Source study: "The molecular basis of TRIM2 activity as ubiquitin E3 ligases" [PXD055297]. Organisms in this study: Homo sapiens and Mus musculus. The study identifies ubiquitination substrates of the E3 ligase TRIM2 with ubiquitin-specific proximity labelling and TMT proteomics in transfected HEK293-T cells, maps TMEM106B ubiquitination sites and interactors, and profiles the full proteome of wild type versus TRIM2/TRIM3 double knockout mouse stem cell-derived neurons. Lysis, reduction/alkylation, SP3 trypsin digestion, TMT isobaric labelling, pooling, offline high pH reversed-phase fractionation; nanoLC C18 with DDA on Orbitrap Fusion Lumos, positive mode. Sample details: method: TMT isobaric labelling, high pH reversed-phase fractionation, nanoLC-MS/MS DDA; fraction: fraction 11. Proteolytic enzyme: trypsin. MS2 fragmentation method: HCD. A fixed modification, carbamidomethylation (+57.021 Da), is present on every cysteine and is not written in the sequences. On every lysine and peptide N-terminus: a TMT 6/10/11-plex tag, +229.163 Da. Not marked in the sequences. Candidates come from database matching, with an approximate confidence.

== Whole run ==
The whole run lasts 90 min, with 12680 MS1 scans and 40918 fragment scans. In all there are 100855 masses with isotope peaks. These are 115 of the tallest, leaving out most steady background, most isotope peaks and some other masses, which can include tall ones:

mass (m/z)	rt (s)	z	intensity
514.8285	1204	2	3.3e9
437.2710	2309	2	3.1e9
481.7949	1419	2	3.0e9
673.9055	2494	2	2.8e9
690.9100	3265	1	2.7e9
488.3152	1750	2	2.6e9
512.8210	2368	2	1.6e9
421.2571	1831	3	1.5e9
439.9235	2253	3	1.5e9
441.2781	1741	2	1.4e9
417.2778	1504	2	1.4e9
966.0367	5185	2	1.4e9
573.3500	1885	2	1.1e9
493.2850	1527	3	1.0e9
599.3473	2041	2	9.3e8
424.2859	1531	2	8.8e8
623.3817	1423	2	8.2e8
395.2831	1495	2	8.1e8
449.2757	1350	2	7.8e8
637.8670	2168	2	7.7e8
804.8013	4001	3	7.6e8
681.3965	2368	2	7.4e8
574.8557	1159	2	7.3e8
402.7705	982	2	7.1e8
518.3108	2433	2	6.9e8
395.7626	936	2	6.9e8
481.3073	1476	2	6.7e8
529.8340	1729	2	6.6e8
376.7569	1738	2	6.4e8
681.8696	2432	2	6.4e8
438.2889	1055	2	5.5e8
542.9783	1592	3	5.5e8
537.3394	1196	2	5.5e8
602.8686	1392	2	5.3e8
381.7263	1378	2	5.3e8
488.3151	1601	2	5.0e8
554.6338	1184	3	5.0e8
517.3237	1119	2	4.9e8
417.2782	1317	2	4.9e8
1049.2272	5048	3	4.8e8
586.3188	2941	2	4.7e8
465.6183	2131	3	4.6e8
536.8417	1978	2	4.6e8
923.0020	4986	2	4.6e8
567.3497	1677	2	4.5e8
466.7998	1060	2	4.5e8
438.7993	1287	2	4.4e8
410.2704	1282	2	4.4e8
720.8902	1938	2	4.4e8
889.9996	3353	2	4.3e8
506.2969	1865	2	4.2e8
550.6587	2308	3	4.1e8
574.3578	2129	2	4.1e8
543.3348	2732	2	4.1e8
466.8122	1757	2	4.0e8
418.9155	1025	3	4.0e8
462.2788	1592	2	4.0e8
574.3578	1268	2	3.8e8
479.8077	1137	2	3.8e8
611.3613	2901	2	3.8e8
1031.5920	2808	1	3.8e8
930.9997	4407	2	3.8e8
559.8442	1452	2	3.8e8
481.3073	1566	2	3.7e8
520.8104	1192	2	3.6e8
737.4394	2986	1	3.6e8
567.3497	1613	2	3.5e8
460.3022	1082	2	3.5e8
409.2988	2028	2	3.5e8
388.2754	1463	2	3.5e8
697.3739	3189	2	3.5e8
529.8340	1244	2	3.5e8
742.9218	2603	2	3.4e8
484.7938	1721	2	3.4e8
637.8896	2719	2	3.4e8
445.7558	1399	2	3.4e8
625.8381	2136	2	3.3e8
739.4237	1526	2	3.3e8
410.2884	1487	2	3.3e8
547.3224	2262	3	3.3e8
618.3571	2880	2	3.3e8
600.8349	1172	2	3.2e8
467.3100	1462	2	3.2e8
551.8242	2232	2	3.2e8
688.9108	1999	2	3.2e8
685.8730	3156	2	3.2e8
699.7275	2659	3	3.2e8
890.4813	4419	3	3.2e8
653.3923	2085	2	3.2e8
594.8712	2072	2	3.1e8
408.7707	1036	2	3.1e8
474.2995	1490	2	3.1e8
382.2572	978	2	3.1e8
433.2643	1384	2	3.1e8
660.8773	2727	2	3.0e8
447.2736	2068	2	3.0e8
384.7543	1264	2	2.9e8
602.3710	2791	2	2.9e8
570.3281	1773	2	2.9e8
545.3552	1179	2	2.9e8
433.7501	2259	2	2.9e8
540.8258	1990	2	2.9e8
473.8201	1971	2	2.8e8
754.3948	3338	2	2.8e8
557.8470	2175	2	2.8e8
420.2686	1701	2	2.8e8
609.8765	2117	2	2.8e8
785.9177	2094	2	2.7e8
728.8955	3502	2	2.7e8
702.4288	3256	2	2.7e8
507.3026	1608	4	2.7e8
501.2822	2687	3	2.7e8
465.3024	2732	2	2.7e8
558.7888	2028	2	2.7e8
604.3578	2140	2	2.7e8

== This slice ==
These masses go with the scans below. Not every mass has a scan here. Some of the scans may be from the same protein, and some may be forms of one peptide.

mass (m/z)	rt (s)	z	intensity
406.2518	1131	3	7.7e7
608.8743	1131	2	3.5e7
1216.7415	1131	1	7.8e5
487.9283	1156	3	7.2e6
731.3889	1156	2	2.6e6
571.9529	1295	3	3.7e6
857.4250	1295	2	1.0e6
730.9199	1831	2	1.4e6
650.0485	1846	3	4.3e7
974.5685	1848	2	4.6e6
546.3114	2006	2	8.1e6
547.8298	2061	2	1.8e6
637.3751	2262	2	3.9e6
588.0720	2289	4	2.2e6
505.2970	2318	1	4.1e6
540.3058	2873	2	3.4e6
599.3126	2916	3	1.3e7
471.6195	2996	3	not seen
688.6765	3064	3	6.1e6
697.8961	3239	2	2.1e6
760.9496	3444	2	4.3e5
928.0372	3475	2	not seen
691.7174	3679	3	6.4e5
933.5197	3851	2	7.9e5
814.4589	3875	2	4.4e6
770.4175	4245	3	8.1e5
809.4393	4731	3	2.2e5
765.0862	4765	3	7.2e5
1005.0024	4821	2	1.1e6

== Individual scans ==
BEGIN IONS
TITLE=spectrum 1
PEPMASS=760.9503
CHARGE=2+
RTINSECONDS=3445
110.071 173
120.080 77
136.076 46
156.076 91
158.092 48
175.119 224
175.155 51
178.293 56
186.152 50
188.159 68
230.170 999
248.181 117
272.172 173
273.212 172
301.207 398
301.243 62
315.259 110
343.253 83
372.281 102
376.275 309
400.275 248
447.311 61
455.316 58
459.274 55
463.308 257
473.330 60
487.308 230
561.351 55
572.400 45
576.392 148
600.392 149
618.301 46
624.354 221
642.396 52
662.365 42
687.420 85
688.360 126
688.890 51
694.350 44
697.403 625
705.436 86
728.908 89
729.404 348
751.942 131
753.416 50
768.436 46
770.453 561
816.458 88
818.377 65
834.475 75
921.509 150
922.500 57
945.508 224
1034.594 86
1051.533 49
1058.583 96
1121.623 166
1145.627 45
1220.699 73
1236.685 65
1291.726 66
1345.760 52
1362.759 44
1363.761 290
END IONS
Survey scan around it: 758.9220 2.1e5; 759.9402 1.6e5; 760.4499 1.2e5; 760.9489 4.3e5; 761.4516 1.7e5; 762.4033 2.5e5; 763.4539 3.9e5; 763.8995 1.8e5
Suggested sequence: AVSLSEEISK
Est. probability: 99%
Protein: Prolactin-2A1 (Prl2a1, Q9JHK0)
Peak assignments: intact tag 230.170, b1 301.207, y1 376.275, y2 463.308, b2 400.275, b3 487.308, b7 945.508, a1 273.212, y8 1121.623, y6 921.509, b4 600.392, y3 576.392, precursor-H2O++ 751.942, a2 372.281, b8 1058.583, b6 816.458, y4 705.436, y7 1034.594, b5 687.420, y5 834.475, y9 1220.699, b9 1145.627, a4 572.400

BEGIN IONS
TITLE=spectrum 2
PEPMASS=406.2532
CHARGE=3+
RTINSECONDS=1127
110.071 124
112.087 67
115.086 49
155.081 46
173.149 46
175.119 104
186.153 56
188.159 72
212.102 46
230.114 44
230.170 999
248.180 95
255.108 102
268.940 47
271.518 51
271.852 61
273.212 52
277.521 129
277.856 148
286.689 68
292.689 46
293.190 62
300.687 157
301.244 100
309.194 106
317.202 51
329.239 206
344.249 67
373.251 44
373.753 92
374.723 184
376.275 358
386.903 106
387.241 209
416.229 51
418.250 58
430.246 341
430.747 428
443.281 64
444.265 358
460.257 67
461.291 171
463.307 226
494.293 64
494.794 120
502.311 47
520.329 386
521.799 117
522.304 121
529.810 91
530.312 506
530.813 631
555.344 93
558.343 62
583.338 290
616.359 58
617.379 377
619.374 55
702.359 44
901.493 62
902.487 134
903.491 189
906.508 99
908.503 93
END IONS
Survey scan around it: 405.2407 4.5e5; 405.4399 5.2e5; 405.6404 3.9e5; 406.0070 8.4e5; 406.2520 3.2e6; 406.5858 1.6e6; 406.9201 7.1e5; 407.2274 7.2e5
Suggested sequence: VDRPGSK
Est. probability: 99%
Protein: Large ribosomal subunit protein uL3 (Rpl3, P27659)
Peak assignments: intact tag 230.170, y3 520.329, y4 617.379, y1 376.275, b2 444.265, b3-NH3 583.338, y2 463.307, y5++ 387.241, b1 329.239, b3++ 300.687, y4++ 309.194, a1 301.244, imm(R-NH3) 112.087

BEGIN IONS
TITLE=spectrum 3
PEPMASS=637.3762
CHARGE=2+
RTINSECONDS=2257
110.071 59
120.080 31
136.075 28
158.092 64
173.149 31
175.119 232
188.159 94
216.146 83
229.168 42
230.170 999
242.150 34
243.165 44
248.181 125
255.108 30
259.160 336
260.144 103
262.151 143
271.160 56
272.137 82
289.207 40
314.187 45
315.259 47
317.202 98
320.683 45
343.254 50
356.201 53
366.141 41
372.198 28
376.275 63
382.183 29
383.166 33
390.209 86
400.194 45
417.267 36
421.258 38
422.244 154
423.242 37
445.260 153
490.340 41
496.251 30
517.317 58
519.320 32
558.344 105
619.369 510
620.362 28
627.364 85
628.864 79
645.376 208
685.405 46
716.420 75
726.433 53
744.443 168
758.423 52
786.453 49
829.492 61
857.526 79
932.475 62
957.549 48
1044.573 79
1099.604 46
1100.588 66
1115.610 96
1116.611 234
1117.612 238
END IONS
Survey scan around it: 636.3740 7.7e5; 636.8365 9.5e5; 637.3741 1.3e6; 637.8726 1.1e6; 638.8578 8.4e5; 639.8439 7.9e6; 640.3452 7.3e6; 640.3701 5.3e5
Suggested sequence: SQISVLQNR
Est. probability: 99%
Protein: Alpha-mannosidase 2x (Man2a2, Q8BRK9)
Peak assignments: intact tag 230.170, y1 175.119, b4 645.376, b5 744.443, b2 445.260, b3 558.344, b1 317.202, b4-H2O 627.364, y2-NH3 272.137, b6 857.526, precursor-NH3++ 628.864, y1-NH3 158.092, y7 829.492, b5-H2O 726.433, y8 957.549, y3-NH3 400.194, a1 289.207, a2 417.267

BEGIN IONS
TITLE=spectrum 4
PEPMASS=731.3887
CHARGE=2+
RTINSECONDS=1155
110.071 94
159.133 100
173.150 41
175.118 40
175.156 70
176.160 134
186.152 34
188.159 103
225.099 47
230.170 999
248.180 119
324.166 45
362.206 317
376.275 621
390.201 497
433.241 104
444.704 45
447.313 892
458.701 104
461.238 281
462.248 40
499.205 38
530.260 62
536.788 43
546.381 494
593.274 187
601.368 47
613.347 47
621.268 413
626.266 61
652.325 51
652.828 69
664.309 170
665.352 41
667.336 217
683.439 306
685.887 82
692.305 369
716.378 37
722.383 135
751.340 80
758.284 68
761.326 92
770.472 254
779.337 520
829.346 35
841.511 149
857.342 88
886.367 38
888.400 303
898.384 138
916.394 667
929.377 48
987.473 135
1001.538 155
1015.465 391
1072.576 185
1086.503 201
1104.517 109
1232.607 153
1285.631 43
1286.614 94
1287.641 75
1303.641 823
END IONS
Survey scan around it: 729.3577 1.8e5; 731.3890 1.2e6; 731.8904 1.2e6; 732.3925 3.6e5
Suggested sequence: CACASHVAK
Est. probability: 99%
Protein: Drebrin (Dbn1, Q9QXS6)
Peak assignments: intact tag 230.170, y2 447.313, b6 916.394, y1 376.275, b5 779.337, b1 390.201, y3 546.381, b3 621.268, b7 1015.465, b4 692.305, a1 362.206, y4 683.439, a6 888.400, b2 461.238, y5 770.472, b8 1086.503, a3 593.274, y8 1072.576, a4 664.309, y7 1001.538, y6 841.511, b6-H2O 898.384, a7 987.473, precursor-H2O++ 722.383, b6++ 458.701, a2 433.241, imm(H) 110.071, b5-H2O 761.326, a5 751.340, internal SH 225.099, internal SHV 324.166, y8++ 536.788

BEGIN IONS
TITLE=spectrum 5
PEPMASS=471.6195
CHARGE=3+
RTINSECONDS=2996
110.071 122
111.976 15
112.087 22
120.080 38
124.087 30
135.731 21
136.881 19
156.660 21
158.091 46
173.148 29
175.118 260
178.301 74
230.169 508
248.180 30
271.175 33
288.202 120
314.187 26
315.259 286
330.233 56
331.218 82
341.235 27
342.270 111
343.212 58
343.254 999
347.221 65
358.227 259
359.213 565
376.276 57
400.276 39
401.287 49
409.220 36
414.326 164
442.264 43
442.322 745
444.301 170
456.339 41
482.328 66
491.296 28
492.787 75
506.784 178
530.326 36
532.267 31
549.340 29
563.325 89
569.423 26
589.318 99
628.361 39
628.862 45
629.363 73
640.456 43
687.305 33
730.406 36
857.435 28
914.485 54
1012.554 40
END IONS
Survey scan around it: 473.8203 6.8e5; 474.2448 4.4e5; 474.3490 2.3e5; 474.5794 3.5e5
Suggested sequence: LRPSAEELLR
Est. probability: 99%
Protein: Mitogen-activated protein kinase kinase kinase 2 (Map3k2, Q61083)
Peak assignments: b1 343.254, intact tag 230.169, a1 315.259, y1 175.118, b7++ 506.784, y2 288.202, b8++ 563.325, b2-NH3 482.328, y8 914.485, y3 401.287, y1-NH3 158.091, b6++ 442.264, b7 1012.554, y6 730.406, y4 530.326, y7++ 409.220, y2-NH3 271.175, imm(R-NH3) 112.087

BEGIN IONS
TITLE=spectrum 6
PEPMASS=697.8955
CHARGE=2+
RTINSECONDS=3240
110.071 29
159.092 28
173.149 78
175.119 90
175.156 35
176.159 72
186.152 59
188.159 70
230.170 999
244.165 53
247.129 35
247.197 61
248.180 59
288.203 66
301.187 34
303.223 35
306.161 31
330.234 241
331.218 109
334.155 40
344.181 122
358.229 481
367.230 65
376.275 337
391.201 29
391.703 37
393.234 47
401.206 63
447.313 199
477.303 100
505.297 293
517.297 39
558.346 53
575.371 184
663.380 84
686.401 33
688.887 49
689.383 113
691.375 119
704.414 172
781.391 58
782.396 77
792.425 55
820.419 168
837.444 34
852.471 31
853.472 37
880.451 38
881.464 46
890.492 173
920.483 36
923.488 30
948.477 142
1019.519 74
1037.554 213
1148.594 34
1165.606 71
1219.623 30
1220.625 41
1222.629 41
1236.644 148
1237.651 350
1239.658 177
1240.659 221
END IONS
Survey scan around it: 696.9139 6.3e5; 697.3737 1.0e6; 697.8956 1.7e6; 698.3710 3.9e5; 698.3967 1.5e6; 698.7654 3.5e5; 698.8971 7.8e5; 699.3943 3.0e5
Suggested sequence: QFWEQAK
Est. probability: 99%
Protein: Drebrin (Dbn1, Q9QXS6)
Peak assignments: intact tag 230.170, b1 358.229, y1 376.275, b2 505.297, a1 330.234, y6 1037.554, y2 447.313, y3 575.371, y5 890.492, y4 704.414, b4 820.419, b5 948.477, b3 691.375, precursor-NH3++ 689.383, a2 477.303, a3 663.380, b6 1019.519, a4 792.425, y3-NH3 558.346, precursor-H2O++ 688.887, internal FW 334.155, a5 920.483, y4-H2O 686.401, internal FW-CO 306.161, imm(W) 159.092

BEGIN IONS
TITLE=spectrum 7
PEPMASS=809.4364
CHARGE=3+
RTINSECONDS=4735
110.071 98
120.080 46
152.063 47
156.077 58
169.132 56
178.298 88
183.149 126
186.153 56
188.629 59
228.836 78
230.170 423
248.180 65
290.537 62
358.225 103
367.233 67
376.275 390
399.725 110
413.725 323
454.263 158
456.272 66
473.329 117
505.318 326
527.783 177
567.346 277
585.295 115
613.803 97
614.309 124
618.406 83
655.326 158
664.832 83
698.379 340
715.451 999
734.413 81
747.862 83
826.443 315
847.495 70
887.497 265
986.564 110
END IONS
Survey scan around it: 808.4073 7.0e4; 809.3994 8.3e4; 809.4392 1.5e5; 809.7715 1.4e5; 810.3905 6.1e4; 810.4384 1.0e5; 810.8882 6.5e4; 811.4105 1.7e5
Suggested sequence: HSLMQLDDGTLVGDPLEK
Est. probability: 99%
Protein: Endoplasmic reticulum transmembrane helix translocase (Atp13a1, Q9EPE9)
Peak assignments: y4 715.451, intact tag 230.170, y1 376.275, b4 698.379, y2 505.318, b5++ 413.725, b5 826.443, b3 567.346, y6 887.497, b7++ 527.783, b10-H2O++ 655.326, b2 454.263, b9++ 13C 614.309, b8++ 585.295, y7 986.564, y4++ 358.225, imm(H) 110.071, b9++ 613.803, y3 618.406, b1 367.233

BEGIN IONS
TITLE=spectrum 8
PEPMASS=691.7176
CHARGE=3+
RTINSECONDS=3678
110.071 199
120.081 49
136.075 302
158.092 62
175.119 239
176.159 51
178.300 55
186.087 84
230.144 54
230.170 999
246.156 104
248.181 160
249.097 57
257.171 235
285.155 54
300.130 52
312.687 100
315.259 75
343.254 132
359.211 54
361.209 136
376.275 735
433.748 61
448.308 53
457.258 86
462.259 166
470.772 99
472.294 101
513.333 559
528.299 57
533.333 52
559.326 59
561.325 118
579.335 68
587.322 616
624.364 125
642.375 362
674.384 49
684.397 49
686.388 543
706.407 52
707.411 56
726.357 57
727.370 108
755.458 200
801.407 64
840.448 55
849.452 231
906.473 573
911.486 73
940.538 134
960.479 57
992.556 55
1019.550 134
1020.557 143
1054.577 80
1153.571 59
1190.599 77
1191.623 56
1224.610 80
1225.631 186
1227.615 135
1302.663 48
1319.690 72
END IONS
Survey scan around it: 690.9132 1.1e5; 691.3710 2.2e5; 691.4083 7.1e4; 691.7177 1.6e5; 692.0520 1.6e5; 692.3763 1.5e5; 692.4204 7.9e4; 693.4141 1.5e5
Suggested sequence: IEDVYGLNGQIEHK
Est. probability: 99%
Protein: Lipid droplet-associated hydrolase (Ldah, Q8BVA5)
Peak assignments: intact tag 230.170, y1 376.275, b3 587.322, b6 906.473, y2 513.333, b4 686.388, y3 642.375, imm(Y) 136.075, y2++ 257.171, b5 849.452, y4 755.458, imm(H) 110.071, y6-NH3++ 462.259, b7 13C 1020.557, b7 1019.550, y6 940.538, b1 343.254, y3-H2O 624.364, b2 472.294, y3-H2O++ 312.687, y6++ 470.772, internal GQ 186.087, y7 1054.577, a1 315.259, internal GQ-CO 158.092, y5-NH3++ 433.748, a3 559.326, internal GLN 285.155, internal NGQ 300.130

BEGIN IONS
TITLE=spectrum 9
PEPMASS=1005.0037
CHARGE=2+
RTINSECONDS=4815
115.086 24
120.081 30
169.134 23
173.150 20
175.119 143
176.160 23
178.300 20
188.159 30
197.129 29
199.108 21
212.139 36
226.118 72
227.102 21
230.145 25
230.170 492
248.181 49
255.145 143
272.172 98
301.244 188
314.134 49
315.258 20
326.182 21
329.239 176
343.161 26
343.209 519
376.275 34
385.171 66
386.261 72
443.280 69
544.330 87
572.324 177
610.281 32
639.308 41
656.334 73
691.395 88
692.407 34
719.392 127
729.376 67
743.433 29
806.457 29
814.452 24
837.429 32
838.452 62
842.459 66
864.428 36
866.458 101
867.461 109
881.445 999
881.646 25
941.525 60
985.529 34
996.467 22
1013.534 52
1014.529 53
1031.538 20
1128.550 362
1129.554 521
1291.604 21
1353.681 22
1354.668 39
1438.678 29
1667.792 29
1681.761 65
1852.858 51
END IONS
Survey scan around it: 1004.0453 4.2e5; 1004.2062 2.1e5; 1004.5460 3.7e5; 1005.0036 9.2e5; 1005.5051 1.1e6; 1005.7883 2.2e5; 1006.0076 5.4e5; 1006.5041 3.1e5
Suggested sequence: VGGEFFFDPQPTDAPR
Est. probability: 99%
Protein: Oxidoreductase NAD-binding domain-containing protein 1 (Oxnad1, Q8VE38)
Peak assignments: y8 881.445, y3 343.209, intact tag 230.170, b8 1128.550, a1 301.244, b4 572.324, b1 329.239, y1 175.119, y2-NH3 255.145, b5 719.392, b6 13C 867.461, b6 866.458, y2 272.172, a5 691.395, a4 544.330, y6 656.334, internal PQ 226.118, b2 386.261, b3 443.280, internal PTDA 385.171, b7 13C 1014.529, b7 1013.534, internal PTD 314.134, y6-NH3 639.308, y8-NH3 864.428, a7 985.529, internal PQPTDA 610.281, imm(F) 120.081, y9 996.467, b10 1353.681, y3-NH3 326.182, internal PT 199.108

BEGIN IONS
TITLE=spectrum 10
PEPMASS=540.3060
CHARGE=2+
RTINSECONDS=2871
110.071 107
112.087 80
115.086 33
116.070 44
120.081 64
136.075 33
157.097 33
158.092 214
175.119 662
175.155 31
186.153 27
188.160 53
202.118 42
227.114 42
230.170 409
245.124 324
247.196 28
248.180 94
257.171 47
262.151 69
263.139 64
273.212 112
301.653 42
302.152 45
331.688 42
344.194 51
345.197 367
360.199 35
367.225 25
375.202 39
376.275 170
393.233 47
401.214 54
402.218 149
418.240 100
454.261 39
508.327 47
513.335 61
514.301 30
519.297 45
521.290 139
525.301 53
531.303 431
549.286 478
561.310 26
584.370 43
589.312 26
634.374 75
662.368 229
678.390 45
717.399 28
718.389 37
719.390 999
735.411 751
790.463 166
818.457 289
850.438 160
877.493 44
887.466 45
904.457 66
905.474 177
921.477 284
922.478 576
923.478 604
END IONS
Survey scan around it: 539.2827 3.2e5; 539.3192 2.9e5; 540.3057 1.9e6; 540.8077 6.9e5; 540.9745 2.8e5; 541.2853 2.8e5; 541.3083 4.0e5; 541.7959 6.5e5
Suggested sequence: DGFLGVSR
Est. probability: 99%
Protein: Selenoprotein N (Selenon, D3Z2R5)
Peak assignments: b5 719.390, y7 735.411, y1 175.119, b3 549.286, precursor-H2O++ 531.303, intact tag 230.170, b1 345.197, y2-NH3 245.124, b6 818.457, b4 662.368, y1-NH3 158.092, a6 790.463, b2 402.218, a3 521.290, y4 418.240, imm(R-NH3) 112.087, a4 634.374, y2 262.151, imm(F) 120.081, y4-NH3 401.214, y3-NH3 344.194, y6 678.390, internal GFLG 375.202, y7-NH3 718.389, internal GV 157.097, y5-NH3 514.301, y7-H2O 717.399

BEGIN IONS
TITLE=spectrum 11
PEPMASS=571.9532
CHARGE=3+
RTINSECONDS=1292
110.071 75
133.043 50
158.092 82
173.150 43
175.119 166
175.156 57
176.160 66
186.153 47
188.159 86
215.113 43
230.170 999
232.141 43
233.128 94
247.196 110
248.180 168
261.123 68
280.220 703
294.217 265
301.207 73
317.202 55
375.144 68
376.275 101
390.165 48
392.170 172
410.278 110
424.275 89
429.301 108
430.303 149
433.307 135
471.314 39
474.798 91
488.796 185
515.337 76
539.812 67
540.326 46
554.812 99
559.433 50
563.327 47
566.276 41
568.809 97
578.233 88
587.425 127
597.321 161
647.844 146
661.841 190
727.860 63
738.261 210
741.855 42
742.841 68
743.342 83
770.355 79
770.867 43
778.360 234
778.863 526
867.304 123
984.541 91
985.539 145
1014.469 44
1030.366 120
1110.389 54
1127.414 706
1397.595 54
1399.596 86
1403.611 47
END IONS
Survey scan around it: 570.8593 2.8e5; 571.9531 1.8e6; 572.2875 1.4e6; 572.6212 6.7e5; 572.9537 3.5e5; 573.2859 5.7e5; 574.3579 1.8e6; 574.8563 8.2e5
Suggested sequence: KPYECGECGR
Est. probability: 99%
Protein: Zinc finger protein 41 (Zfp41, Q02526) (or a close relative)
Peak assignments: intact tag 230.170, y9 1127.414, b1++ 294.217, y6 738.261, b7++ 661.841, b4++ 488.796, y3 392.170, y1 175.119, b6++ 597.321, b1 587.425, y7 867.304, y8 1030.366, b5++ 568.809, b3++ 424.275, y5 578.233, y1-NH3 158.092, y3-NH3 375.144, y9-NH3 1110.389, imm(C(cam)) 133.043, a1 559.433, internal PYE 390.165, y2-NH3 215.113, y2 232.141, b8++ 741.855, precursor-NH3+++ 566.276

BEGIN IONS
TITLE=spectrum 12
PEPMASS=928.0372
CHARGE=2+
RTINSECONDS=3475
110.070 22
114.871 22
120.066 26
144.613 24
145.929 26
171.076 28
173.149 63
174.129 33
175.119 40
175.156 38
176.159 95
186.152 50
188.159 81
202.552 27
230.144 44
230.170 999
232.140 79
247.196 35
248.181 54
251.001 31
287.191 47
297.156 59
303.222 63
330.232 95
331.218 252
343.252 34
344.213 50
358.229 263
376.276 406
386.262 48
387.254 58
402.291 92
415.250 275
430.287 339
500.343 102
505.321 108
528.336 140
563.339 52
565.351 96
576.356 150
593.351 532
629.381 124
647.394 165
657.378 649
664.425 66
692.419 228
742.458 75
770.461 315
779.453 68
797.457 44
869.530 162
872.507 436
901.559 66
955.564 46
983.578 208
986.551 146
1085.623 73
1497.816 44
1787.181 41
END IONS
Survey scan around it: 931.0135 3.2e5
Suggested sequence: QGLEIVNPQAAEK
Est. probability: 99%
Protein: U4/U6 small nuclear ribonucleoprotein Prp31 (Prpf31, Q8CCF0)
Peak assignments: intact tag 230.170, b4 657.378, y6 872.507, y1 376.276, b5 770.461, b2 415.250, b1 358.229, b7 983.578, y4 647.394, b6 869.530, y3 576.356, y7 986.551, b3 528.336, y4-H2O 629.381, y2 505.321, a3 500.343, a1 330.232, y8 1085.623, internal PQA 297.156, a2 387.254

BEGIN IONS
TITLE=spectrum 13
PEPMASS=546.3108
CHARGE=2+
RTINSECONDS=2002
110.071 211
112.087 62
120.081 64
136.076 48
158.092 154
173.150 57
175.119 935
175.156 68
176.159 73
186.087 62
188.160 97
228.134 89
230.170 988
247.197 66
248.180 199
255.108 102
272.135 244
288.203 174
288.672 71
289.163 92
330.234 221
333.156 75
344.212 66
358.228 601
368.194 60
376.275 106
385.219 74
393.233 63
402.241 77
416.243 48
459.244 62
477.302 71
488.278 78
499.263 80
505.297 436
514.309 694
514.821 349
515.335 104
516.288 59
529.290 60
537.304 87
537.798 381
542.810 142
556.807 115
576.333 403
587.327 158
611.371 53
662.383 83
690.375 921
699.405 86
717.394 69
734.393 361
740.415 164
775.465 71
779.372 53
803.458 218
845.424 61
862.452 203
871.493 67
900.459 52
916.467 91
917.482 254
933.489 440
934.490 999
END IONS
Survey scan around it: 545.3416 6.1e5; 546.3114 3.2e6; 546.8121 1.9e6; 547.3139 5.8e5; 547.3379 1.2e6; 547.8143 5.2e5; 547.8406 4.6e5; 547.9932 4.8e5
Suggested sequence: QFANLNR
Est. probability: 99%
Protein: Focal adhesion kinase 1 (Ptk2, P34152)
Peak assignments: intact tag 230.170, y1 175.119, b4 690.375, b1 358.228, b2 505.297, b3 576.333, precursor-NH3++ 537.798, y6 734.393, y2-NH3 272.135, a1 330.234, b5 803.458, y5 587.327, y1-NH3 158.092, y2 289.163, internal NL 228.134, precursor-H2O++ 537.304, a4 662.383, y4-NH3 499.263, y3 402.241, internal FAN 333.156, y3-NH3 385.219, a2 477.302, a5 775.465, imm(F) 120.081, imm(R-NH3) 112.087, internal AN 186.087, y4 516.288

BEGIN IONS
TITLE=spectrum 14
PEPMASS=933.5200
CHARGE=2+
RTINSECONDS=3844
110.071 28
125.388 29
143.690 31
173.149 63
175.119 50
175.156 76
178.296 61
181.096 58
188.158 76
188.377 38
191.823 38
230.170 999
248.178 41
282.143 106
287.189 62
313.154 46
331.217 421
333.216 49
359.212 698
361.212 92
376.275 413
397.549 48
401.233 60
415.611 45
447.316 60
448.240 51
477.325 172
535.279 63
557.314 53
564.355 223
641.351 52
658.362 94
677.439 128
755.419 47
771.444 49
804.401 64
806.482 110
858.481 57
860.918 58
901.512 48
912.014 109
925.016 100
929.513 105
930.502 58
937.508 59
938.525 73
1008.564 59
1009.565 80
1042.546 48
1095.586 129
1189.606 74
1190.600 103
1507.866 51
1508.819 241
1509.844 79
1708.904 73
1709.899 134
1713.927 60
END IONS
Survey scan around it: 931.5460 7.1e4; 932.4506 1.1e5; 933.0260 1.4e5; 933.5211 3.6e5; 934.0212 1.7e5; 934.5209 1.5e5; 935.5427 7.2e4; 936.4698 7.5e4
Suggested sequence: EPTTISAMELSTK
Est. probability: 99%
Protein: Semaphorin-3A (Sema3a, O08665)
Peak assignments: intact tag 230.170, b1 359.212, a1 331.217, y1 376.275, y3 564.355, y2 477.325, y8 1095.586, y4 677.439, y5 806.482, b7 929.513, b9 13C 1190.600, precursor-NH3++ 925.016, b4 658.362, b9 1189.606, y7 1008.564, y6 937.508, b6 858.481, b3 557.314, b5 771.444, a7 901.512, b8-H2O 1042.546

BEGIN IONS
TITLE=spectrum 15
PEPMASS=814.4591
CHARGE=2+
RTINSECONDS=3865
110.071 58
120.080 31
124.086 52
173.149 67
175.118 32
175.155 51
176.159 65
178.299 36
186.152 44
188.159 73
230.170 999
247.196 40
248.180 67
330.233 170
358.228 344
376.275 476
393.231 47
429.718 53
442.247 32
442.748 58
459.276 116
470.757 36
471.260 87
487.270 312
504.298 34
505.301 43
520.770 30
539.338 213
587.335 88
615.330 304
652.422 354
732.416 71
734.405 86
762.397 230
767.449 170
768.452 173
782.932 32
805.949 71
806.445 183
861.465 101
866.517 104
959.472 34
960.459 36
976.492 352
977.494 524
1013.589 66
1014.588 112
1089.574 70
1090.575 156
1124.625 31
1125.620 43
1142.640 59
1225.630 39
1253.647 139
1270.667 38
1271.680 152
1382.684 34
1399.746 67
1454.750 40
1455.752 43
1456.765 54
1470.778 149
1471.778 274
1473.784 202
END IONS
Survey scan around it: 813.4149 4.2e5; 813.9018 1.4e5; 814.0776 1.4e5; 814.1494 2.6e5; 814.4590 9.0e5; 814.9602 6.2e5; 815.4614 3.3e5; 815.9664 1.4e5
Suggested sequence: QEQFVDLYK
Est. probability: 99%
Protein: Endoplasmic reticulum transmembrane helix translocase (Atp13a1, Q9EPE9)
Peak assignments: intact tag 230.170, y1 376.275, y3 652.422, b6 976.492, b1 358.228, b2 487.270, b3 615.330, b4 762.397, y2 539.338, a1 330.233, y4 767.449, a2 459.276, y5 866.517, b5 861.465, a3 587.335, a4 734.405, precursor-NH3++ 805.949, b7 1089.574, y6 1013.589, b6-NH3 959.472, imm(F) 120.080, y7-NH3 1124.625

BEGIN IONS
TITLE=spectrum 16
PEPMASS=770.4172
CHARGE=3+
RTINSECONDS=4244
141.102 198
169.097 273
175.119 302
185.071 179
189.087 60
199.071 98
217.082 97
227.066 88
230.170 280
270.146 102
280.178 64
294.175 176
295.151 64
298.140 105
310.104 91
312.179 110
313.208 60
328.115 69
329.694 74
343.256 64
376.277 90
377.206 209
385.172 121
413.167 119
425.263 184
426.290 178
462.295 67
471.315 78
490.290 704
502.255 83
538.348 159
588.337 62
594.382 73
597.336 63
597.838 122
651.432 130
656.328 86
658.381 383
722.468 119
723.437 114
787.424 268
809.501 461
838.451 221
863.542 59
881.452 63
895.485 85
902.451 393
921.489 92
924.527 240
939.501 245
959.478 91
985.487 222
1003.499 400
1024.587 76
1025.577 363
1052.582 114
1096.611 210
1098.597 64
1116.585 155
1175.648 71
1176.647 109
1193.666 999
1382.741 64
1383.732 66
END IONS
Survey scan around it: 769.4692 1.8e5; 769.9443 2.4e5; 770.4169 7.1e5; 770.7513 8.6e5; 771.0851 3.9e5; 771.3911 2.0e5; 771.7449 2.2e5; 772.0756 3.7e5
Suggested sequence: M[+15.9949]LPAEDTLPATDSALILHR
Est. probability: 99%
Protein: Alpha-mannosidase 2x (Man2a2, Q8BRK9)
Peak assignments: y11 1193.666, b2 490.290, y7 809.501, b7 1003.499, b6 902.451, b4 658.381, y9 1025.577, y1 175.119, intact tag 230.170, internal PA 169.097, b5 787.424, b7-CH4SO 939.501, y8 924.527, b7-H2O 985.487, b6-CH4SO 838.451, y10 1096.611, b1 377.206, internal PA-CO 141.102, y3 425.263, b2-CH4SO 426.290, y4 538.348, b8 1116.585, y5 651.432, internal PATD 385.172, y6 722.468, internal PAED 413.167, b8-CH4SO 1052.582, y2 312.179, y11-NH3 1176.647, internal PAE 298.140, internal PAT 270.146, internal DT-H2O 199.071, internal DT 217.082, b4-CH4SO 594.382, y11-H2O 1175.648, a2 462.295, y2-NH3 295.151, y11++ 597.336, y11-H2O++ 588.337, internal DT-CO 189.087

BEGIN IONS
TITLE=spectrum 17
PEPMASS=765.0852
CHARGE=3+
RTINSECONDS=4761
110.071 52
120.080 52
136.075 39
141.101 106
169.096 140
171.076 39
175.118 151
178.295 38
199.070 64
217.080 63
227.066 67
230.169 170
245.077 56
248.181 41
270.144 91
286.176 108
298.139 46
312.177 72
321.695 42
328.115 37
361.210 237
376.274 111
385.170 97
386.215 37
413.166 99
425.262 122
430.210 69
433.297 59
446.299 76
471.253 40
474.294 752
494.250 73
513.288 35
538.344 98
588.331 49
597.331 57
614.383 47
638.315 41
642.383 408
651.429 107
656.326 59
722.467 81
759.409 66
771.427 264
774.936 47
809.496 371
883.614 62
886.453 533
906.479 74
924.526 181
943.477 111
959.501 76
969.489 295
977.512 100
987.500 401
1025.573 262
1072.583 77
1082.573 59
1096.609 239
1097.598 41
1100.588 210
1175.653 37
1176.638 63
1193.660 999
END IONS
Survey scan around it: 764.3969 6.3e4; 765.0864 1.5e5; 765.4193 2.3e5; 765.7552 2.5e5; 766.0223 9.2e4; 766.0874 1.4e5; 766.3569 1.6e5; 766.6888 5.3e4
Compared with scan 16, the neutral mass is about 16.00 Da lighter. The peaks in common include scan 16's y5, y6, y7, y8, y9, y10, y11 and y11++. Shifted by that mass: scan 16's b1 to 361.210, b2 to 474.294, b4 to 642.383, b5 to 771.427, b6 to 886.453.
Suggested sequence: MLPAEDTLPATDSALILHR
Est. probability: 99%
Protein: Alpha-mannosidase 2x (Man2a2, Q8BRK9)
Peak assignments: y11 1193.660, b2 474.294, b6 886.453, b4 642.383, b7 987.500, y7 809.496, b7-H2O 969.489, b5 771.427, y9 1025.573, y10 1096.609, b1 361.210, b8 1100.588, y8 924.526, intact tag 230.169, y1 175.118, internal PA 169.096, y3 425.262, y5 651.429, internal PA-CO 141.101, internal PAED 413.166, y4 538.344, internal PATD 385.170, internal PAT 270.144, y6 722.467, a8 1072.583, a2 446.299, a7 959.501, y2 312.177, internal ED-H2O 227.066, precursor-NH3+++ 759.409, internal DT-H2O 199.070, internal DT 217.080, y11-NH3 1176.638, b8-H2O 1082.573, y11++ 597.331, internal ED 245.077, imm(H) 110.071, y11-H2O++ 588.331, internal PAE 298.139, y11-H2O 1175.653, y9++ 513.288

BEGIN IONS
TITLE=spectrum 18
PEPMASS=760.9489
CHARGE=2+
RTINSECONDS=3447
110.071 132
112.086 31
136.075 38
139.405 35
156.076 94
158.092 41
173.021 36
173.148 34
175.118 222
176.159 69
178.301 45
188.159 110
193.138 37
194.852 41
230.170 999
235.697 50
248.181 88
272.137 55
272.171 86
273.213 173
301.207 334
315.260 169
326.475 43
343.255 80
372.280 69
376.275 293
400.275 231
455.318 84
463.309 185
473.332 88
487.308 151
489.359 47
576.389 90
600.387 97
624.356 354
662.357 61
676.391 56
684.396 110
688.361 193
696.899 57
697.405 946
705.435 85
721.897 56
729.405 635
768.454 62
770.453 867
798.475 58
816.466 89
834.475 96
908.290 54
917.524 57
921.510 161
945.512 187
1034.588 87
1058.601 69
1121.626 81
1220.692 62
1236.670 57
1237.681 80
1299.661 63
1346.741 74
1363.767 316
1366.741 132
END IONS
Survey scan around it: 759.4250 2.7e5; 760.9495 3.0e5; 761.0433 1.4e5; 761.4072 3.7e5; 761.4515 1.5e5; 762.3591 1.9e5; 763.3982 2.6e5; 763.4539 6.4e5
Same precursor as scan 1 and at about the same time. The peaks in common include scan 1's y2, y3, y4, y5, y6, y7, y8 and y9.
Suggested sequence: AVSLSEEISK
Est. probability: 99%
Protein: Prolactin-2A1 (Prl2a1, Q9JHK0)
Peak assignments: intact tag 230.170, b1 301.207, y1 376.275, b2 400.275, b7 945.512, y2 463.309, a1 273.213, y6 921.510, b3 487.308, b4 600.387, y5 834.475, y3 576.389, b6 816.466, y7 1034.588, y4 705.435, y8 1121.626, b8 1058.601, a2 372.280, y9 1220.692

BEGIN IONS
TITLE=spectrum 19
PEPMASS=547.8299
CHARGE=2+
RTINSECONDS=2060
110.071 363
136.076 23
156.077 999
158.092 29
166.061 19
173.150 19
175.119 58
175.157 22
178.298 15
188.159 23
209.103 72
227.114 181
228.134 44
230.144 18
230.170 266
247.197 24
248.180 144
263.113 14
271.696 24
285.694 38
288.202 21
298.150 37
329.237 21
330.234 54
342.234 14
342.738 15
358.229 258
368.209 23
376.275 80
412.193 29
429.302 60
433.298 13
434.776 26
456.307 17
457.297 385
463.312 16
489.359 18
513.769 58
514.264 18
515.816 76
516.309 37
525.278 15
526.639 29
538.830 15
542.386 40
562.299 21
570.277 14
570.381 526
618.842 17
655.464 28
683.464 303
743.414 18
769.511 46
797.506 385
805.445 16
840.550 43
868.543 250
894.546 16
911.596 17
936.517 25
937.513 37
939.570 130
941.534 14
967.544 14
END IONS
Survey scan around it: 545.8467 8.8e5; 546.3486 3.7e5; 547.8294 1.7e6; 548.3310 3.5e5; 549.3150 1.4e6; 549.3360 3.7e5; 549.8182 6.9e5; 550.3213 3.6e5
Suggested sequence: QVIINAAH
Est. probability: 99%
Protein: Alpha-mannosidase 2x (Man2a2, Q8BRK9)
Peak assignments: y1 156.077, b3 570.381, b2 457.297, b5 797.506, imm(H) 110.071, b4 683.464, intact tag 230.170, b1 358.229, b6 868.543, y2 227.114, y2-H2O 209.103, a2 429.302, a1 330.234, a5 769.511, internal IN 228.134, a6 840.550, a3 542.386, y3 298.150, y4 412.193, y5 525.278

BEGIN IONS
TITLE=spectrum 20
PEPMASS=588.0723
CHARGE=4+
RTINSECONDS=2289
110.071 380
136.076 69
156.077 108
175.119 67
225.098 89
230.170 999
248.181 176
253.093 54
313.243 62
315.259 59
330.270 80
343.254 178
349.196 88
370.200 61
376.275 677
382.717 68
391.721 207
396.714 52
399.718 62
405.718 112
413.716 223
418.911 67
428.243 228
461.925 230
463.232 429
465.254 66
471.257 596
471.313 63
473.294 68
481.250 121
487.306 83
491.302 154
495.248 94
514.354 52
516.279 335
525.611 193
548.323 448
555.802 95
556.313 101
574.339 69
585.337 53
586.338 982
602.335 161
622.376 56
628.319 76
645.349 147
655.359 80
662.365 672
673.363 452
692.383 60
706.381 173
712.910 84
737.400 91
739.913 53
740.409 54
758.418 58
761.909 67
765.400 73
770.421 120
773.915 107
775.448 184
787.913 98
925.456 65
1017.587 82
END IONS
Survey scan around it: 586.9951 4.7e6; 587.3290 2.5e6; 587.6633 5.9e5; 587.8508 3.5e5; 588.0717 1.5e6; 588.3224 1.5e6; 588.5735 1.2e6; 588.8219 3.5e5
Suggested sequence: LQDSHDKEYINGDK
Est. probability: 99%
Protein: SWI/SNF-related matrix-associated actin-dependent regulator of chromatin subfamily D member 3 (Smarcd3, Q6P9Z1)
Peak assignments: intact tag 230.170, b3 586.338, y1 376.275, y4 662.365, b8+++ 471.257, y3 548.323, b6++ 463.232, imm(H) 110.071, b7+++ 428.243, b9+++ 525.611, y5 775.448, b1 343.254, b8++ 706.381, internal DKE 602.335, y2 491.302, y9++ 770.421, b5++ 405.718, b9++ 787.913, internal SH 225.098, y8++ 712.910, internal KE 487.306, b4-H2O 655.359, internal DKEY 765.400, imm(Y) 136.076, y2-H2O 473.294, y9-NH3++ 761.909, b6 925.456, b2 471.313, a1 315.259, y5-NH3 758.418, internal HD 253.093, b5-H2O++ 396.714

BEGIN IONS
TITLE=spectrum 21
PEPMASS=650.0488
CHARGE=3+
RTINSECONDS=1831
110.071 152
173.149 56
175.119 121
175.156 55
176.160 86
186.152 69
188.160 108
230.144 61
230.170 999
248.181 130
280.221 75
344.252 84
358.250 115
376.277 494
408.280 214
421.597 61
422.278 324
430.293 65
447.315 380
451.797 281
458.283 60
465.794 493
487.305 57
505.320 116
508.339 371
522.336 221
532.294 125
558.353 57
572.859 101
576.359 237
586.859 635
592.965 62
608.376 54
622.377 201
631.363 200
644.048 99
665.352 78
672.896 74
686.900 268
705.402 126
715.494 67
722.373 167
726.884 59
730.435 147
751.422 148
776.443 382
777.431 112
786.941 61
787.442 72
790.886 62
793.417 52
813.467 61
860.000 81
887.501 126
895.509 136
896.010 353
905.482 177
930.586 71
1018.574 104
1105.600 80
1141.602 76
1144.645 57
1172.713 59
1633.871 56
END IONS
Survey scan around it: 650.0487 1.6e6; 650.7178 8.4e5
Suggested sequence: KQQSLEAEEAK
Est. probability: 99%
Protein: Drebrin (Dbn1, Q9QXS6)
Peak assignments: intact tag 230.170, b6++ 586.859, y1 376.277, b4++ 465.794, y5 776.443, y2 447.315, b3++ 422.278, b8++ 686.900, y3 576.359, b5++ 522.336, b7++ 622.377, y6 905.482, b9++ 751.422, y4 705.402, b2++ 358.250, y7 1018.574, precursor-H2O+++ 644.048, y8 1105.600, b10++ 13C 787.442, b4 930.586, b2 715.494, y2-NH3 430.293, b10++ 786.941, b6 1172.713, y3-H2O 558.353

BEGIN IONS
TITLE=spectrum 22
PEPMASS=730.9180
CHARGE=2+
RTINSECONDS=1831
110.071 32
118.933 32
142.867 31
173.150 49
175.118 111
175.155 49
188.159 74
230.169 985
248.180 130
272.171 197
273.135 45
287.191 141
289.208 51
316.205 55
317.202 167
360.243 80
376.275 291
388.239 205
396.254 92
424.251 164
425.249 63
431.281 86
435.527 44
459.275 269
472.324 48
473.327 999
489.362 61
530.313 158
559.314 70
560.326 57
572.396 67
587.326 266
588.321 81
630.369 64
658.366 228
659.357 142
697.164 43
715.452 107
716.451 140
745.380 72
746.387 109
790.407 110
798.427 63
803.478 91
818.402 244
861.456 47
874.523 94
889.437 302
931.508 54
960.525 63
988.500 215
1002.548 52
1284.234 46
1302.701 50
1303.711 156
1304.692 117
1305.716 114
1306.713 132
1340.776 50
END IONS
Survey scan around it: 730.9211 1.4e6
Suggested sequence: SAAAGACAVPK
Est. probability: 99%
Protein: HAUS augmin-like complex subunit 8 (Haus8, Q99L00)
Peak assignments: y2 473.327, intact tag 230.169, b8 889.437, y1 376.275, b3 459.275, b7 818.402, b6 658.366, b9 988.500, b2 388.239, b1 317.202, b4 530.313, a7 790.407, a3 431.281, a2 360.243, y3 572.396, a1 289.208

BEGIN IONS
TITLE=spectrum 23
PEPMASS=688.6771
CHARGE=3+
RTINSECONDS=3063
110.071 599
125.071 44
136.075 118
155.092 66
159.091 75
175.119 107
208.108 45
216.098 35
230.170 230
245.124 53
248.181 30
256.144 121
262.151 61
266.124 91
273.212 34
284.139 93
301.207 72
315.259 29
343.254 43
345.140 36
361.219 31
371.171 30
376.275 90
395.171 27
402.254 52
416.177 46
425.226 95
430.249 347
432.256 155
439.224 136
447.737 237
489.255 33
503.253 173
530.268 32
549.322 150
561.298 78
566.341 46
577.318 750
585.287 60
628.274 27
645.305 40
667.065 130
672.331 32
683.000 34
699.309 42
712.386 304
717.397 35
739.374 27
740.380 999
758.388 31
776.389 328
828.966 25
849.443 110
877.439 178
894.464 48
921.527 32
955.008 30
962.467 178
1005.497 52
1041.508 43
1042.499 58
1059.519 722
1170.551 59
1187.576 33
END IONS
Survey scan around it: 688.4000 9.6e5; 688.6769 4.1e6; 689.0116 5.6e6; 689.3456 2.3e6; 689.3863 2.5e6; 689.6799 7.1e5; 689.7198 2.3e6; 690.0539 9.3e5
Suggested sequence: AEFYHQPWSQEAVSR
Est. probability: 99%
Protein: SWI/SNF-related matrix-associated actin-dependent regulator of chromatin subfamily D member 3 (Smarcd3, Q6P9Z1)
Peak assignments: b4 740.380, b3 577.318, y9 1059.519, imm(H) 110.071, b2 430.249, y7 776.389, a4 712.386, intact tag 230.170, y8 962.467, b5 877.439, b6++ 503.253, y4 432.256, a3 549.322, b5++ 439.224, internal PW-CO 256.144, imm(Y) 136.075, a5 849.443, y1 175.119, internal PW 284.139, internal HQ 266.124, y5 561.298, imm(W) 159.091, b1 301.207, y2 262.151, y10-H2O++ 585.287, y10-NH3 1170.551, y9-NH3 1042.499, y2-NH3 245.124, a2 402.254, b6 1005.497, internal SQEA 416.177, y9-H2O 1041.508, internal PWSQEA 699.309, internal SQE 345.140, internal SQ 216.098, precursor-NH3+++ 683.000, a1 273.212, y10 1187.576, y9++ 530.268, y6-NH3 672.331, y3 361.219, internal PWS 371.171, internal PWSQE 628.274

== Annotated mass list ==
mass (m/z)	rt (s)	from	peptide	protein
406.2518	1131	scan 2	VDRPGSK	Rpl3
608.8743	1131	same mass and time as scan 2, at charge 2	VDRPGSK	Rpl3
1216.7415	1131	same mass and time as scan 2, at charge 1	VDRPGSK	Rpl3
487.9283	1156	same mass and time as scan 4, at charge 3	CACASHVAK	Dbn1
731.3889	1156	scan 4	CACASHVAK	Dbn1
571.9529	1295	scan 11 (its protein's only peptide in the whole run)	KPYECGECGR	Zfp41 (or a close relative) (rests on one peptide)
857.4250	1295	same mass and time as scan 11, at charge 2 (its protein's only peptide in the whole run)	KPYECGECGR	Zfp41 (or a close relative) (rests on one peptide)
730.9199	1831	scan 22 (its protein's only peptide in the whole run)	SAAAGACAVPK	Haus8 (rests on one peptide)
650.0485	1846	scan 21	KQQSLEAEEAK	Dbn1
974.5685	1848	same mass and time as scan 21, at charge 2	KQQSLEAEEAK	Dbn1
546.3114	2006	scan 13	QFANLNR	Ptk2
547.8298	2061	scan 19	QVIINAAH	Man2a2
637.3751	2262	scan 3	SQISVLQNR	Man2a2
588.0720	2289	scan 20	LQDSHDKEYINGDK	Smarcd3
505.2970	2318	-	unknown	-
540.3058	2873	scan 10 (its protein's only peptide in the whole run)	DGFLGVSR	Selenon (rests on one peptide)
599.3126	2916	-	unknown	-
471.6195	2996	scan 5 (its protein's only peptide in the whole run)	LRPSAEELLR	Map3k2 (rests on one peptide)
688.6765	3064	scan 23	AEFYHQPWSQEAVSR	Smarcd3
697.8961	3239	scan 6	QFWEQAK	Dbn1
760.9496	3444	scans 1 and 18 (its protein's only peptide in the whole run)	AVSLSEEISK	Prl2a1 (rests on one peptide)
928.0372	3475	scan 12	QGLEIVNPQAAEK	Prpf31
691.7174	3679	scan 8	IEDVYGLNGQIEHK	Ldah
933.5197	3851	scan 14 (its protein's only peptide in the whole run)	EPTTISAMELSTK	Sema3a (rests on one peptide)
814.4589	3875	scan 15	QEQFVDLYK	Atp13a1
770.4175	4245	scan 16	M[+15.9949]LPAEDTLPATDSALILHR	Man2a2
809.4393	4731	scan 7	HSLMQLDDGTLVGDPLEK	Atp13a1
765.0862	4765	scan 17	MLPAEDTLPATDSALILHR	Man2a2
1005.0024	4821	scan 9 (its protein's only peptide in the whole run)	VGGEFFFDPQPTDAPR	Oxnad1 (rests on one peptide)

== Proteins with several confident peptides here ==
- Scans 3, 16, 17 and 19: 3 peptides of Alpha-mannosidase 2x (Man2a2, Q8BRK9). These scans cover residues 45-53, 597-604 and 1062-1080 of its 1152 residues.
- Scans 4, 6 and 21: 3 peptides of Drebrin (Dbn1, Q9QXS6). These scans cover residues 96-104, 179-185 and 238-248 of its 706 residues.
- Scans 7 and 15: 2 peptides of Endoplasmic reticulum transmembrane helix translocase (Atp13a1, Q9EPE9). These scans cover residues 572-589 and 1080-1088 of its 1200 residues.
- Scans 20 and 23: 2 peptides of SWI/SNF-related matrix-associated actin-dependent regulator of chromatin subfamily D member 3 (Smarcd3, Q6P9Z1). These scans cover residues 296-309 and 447-461 of its 483 residues.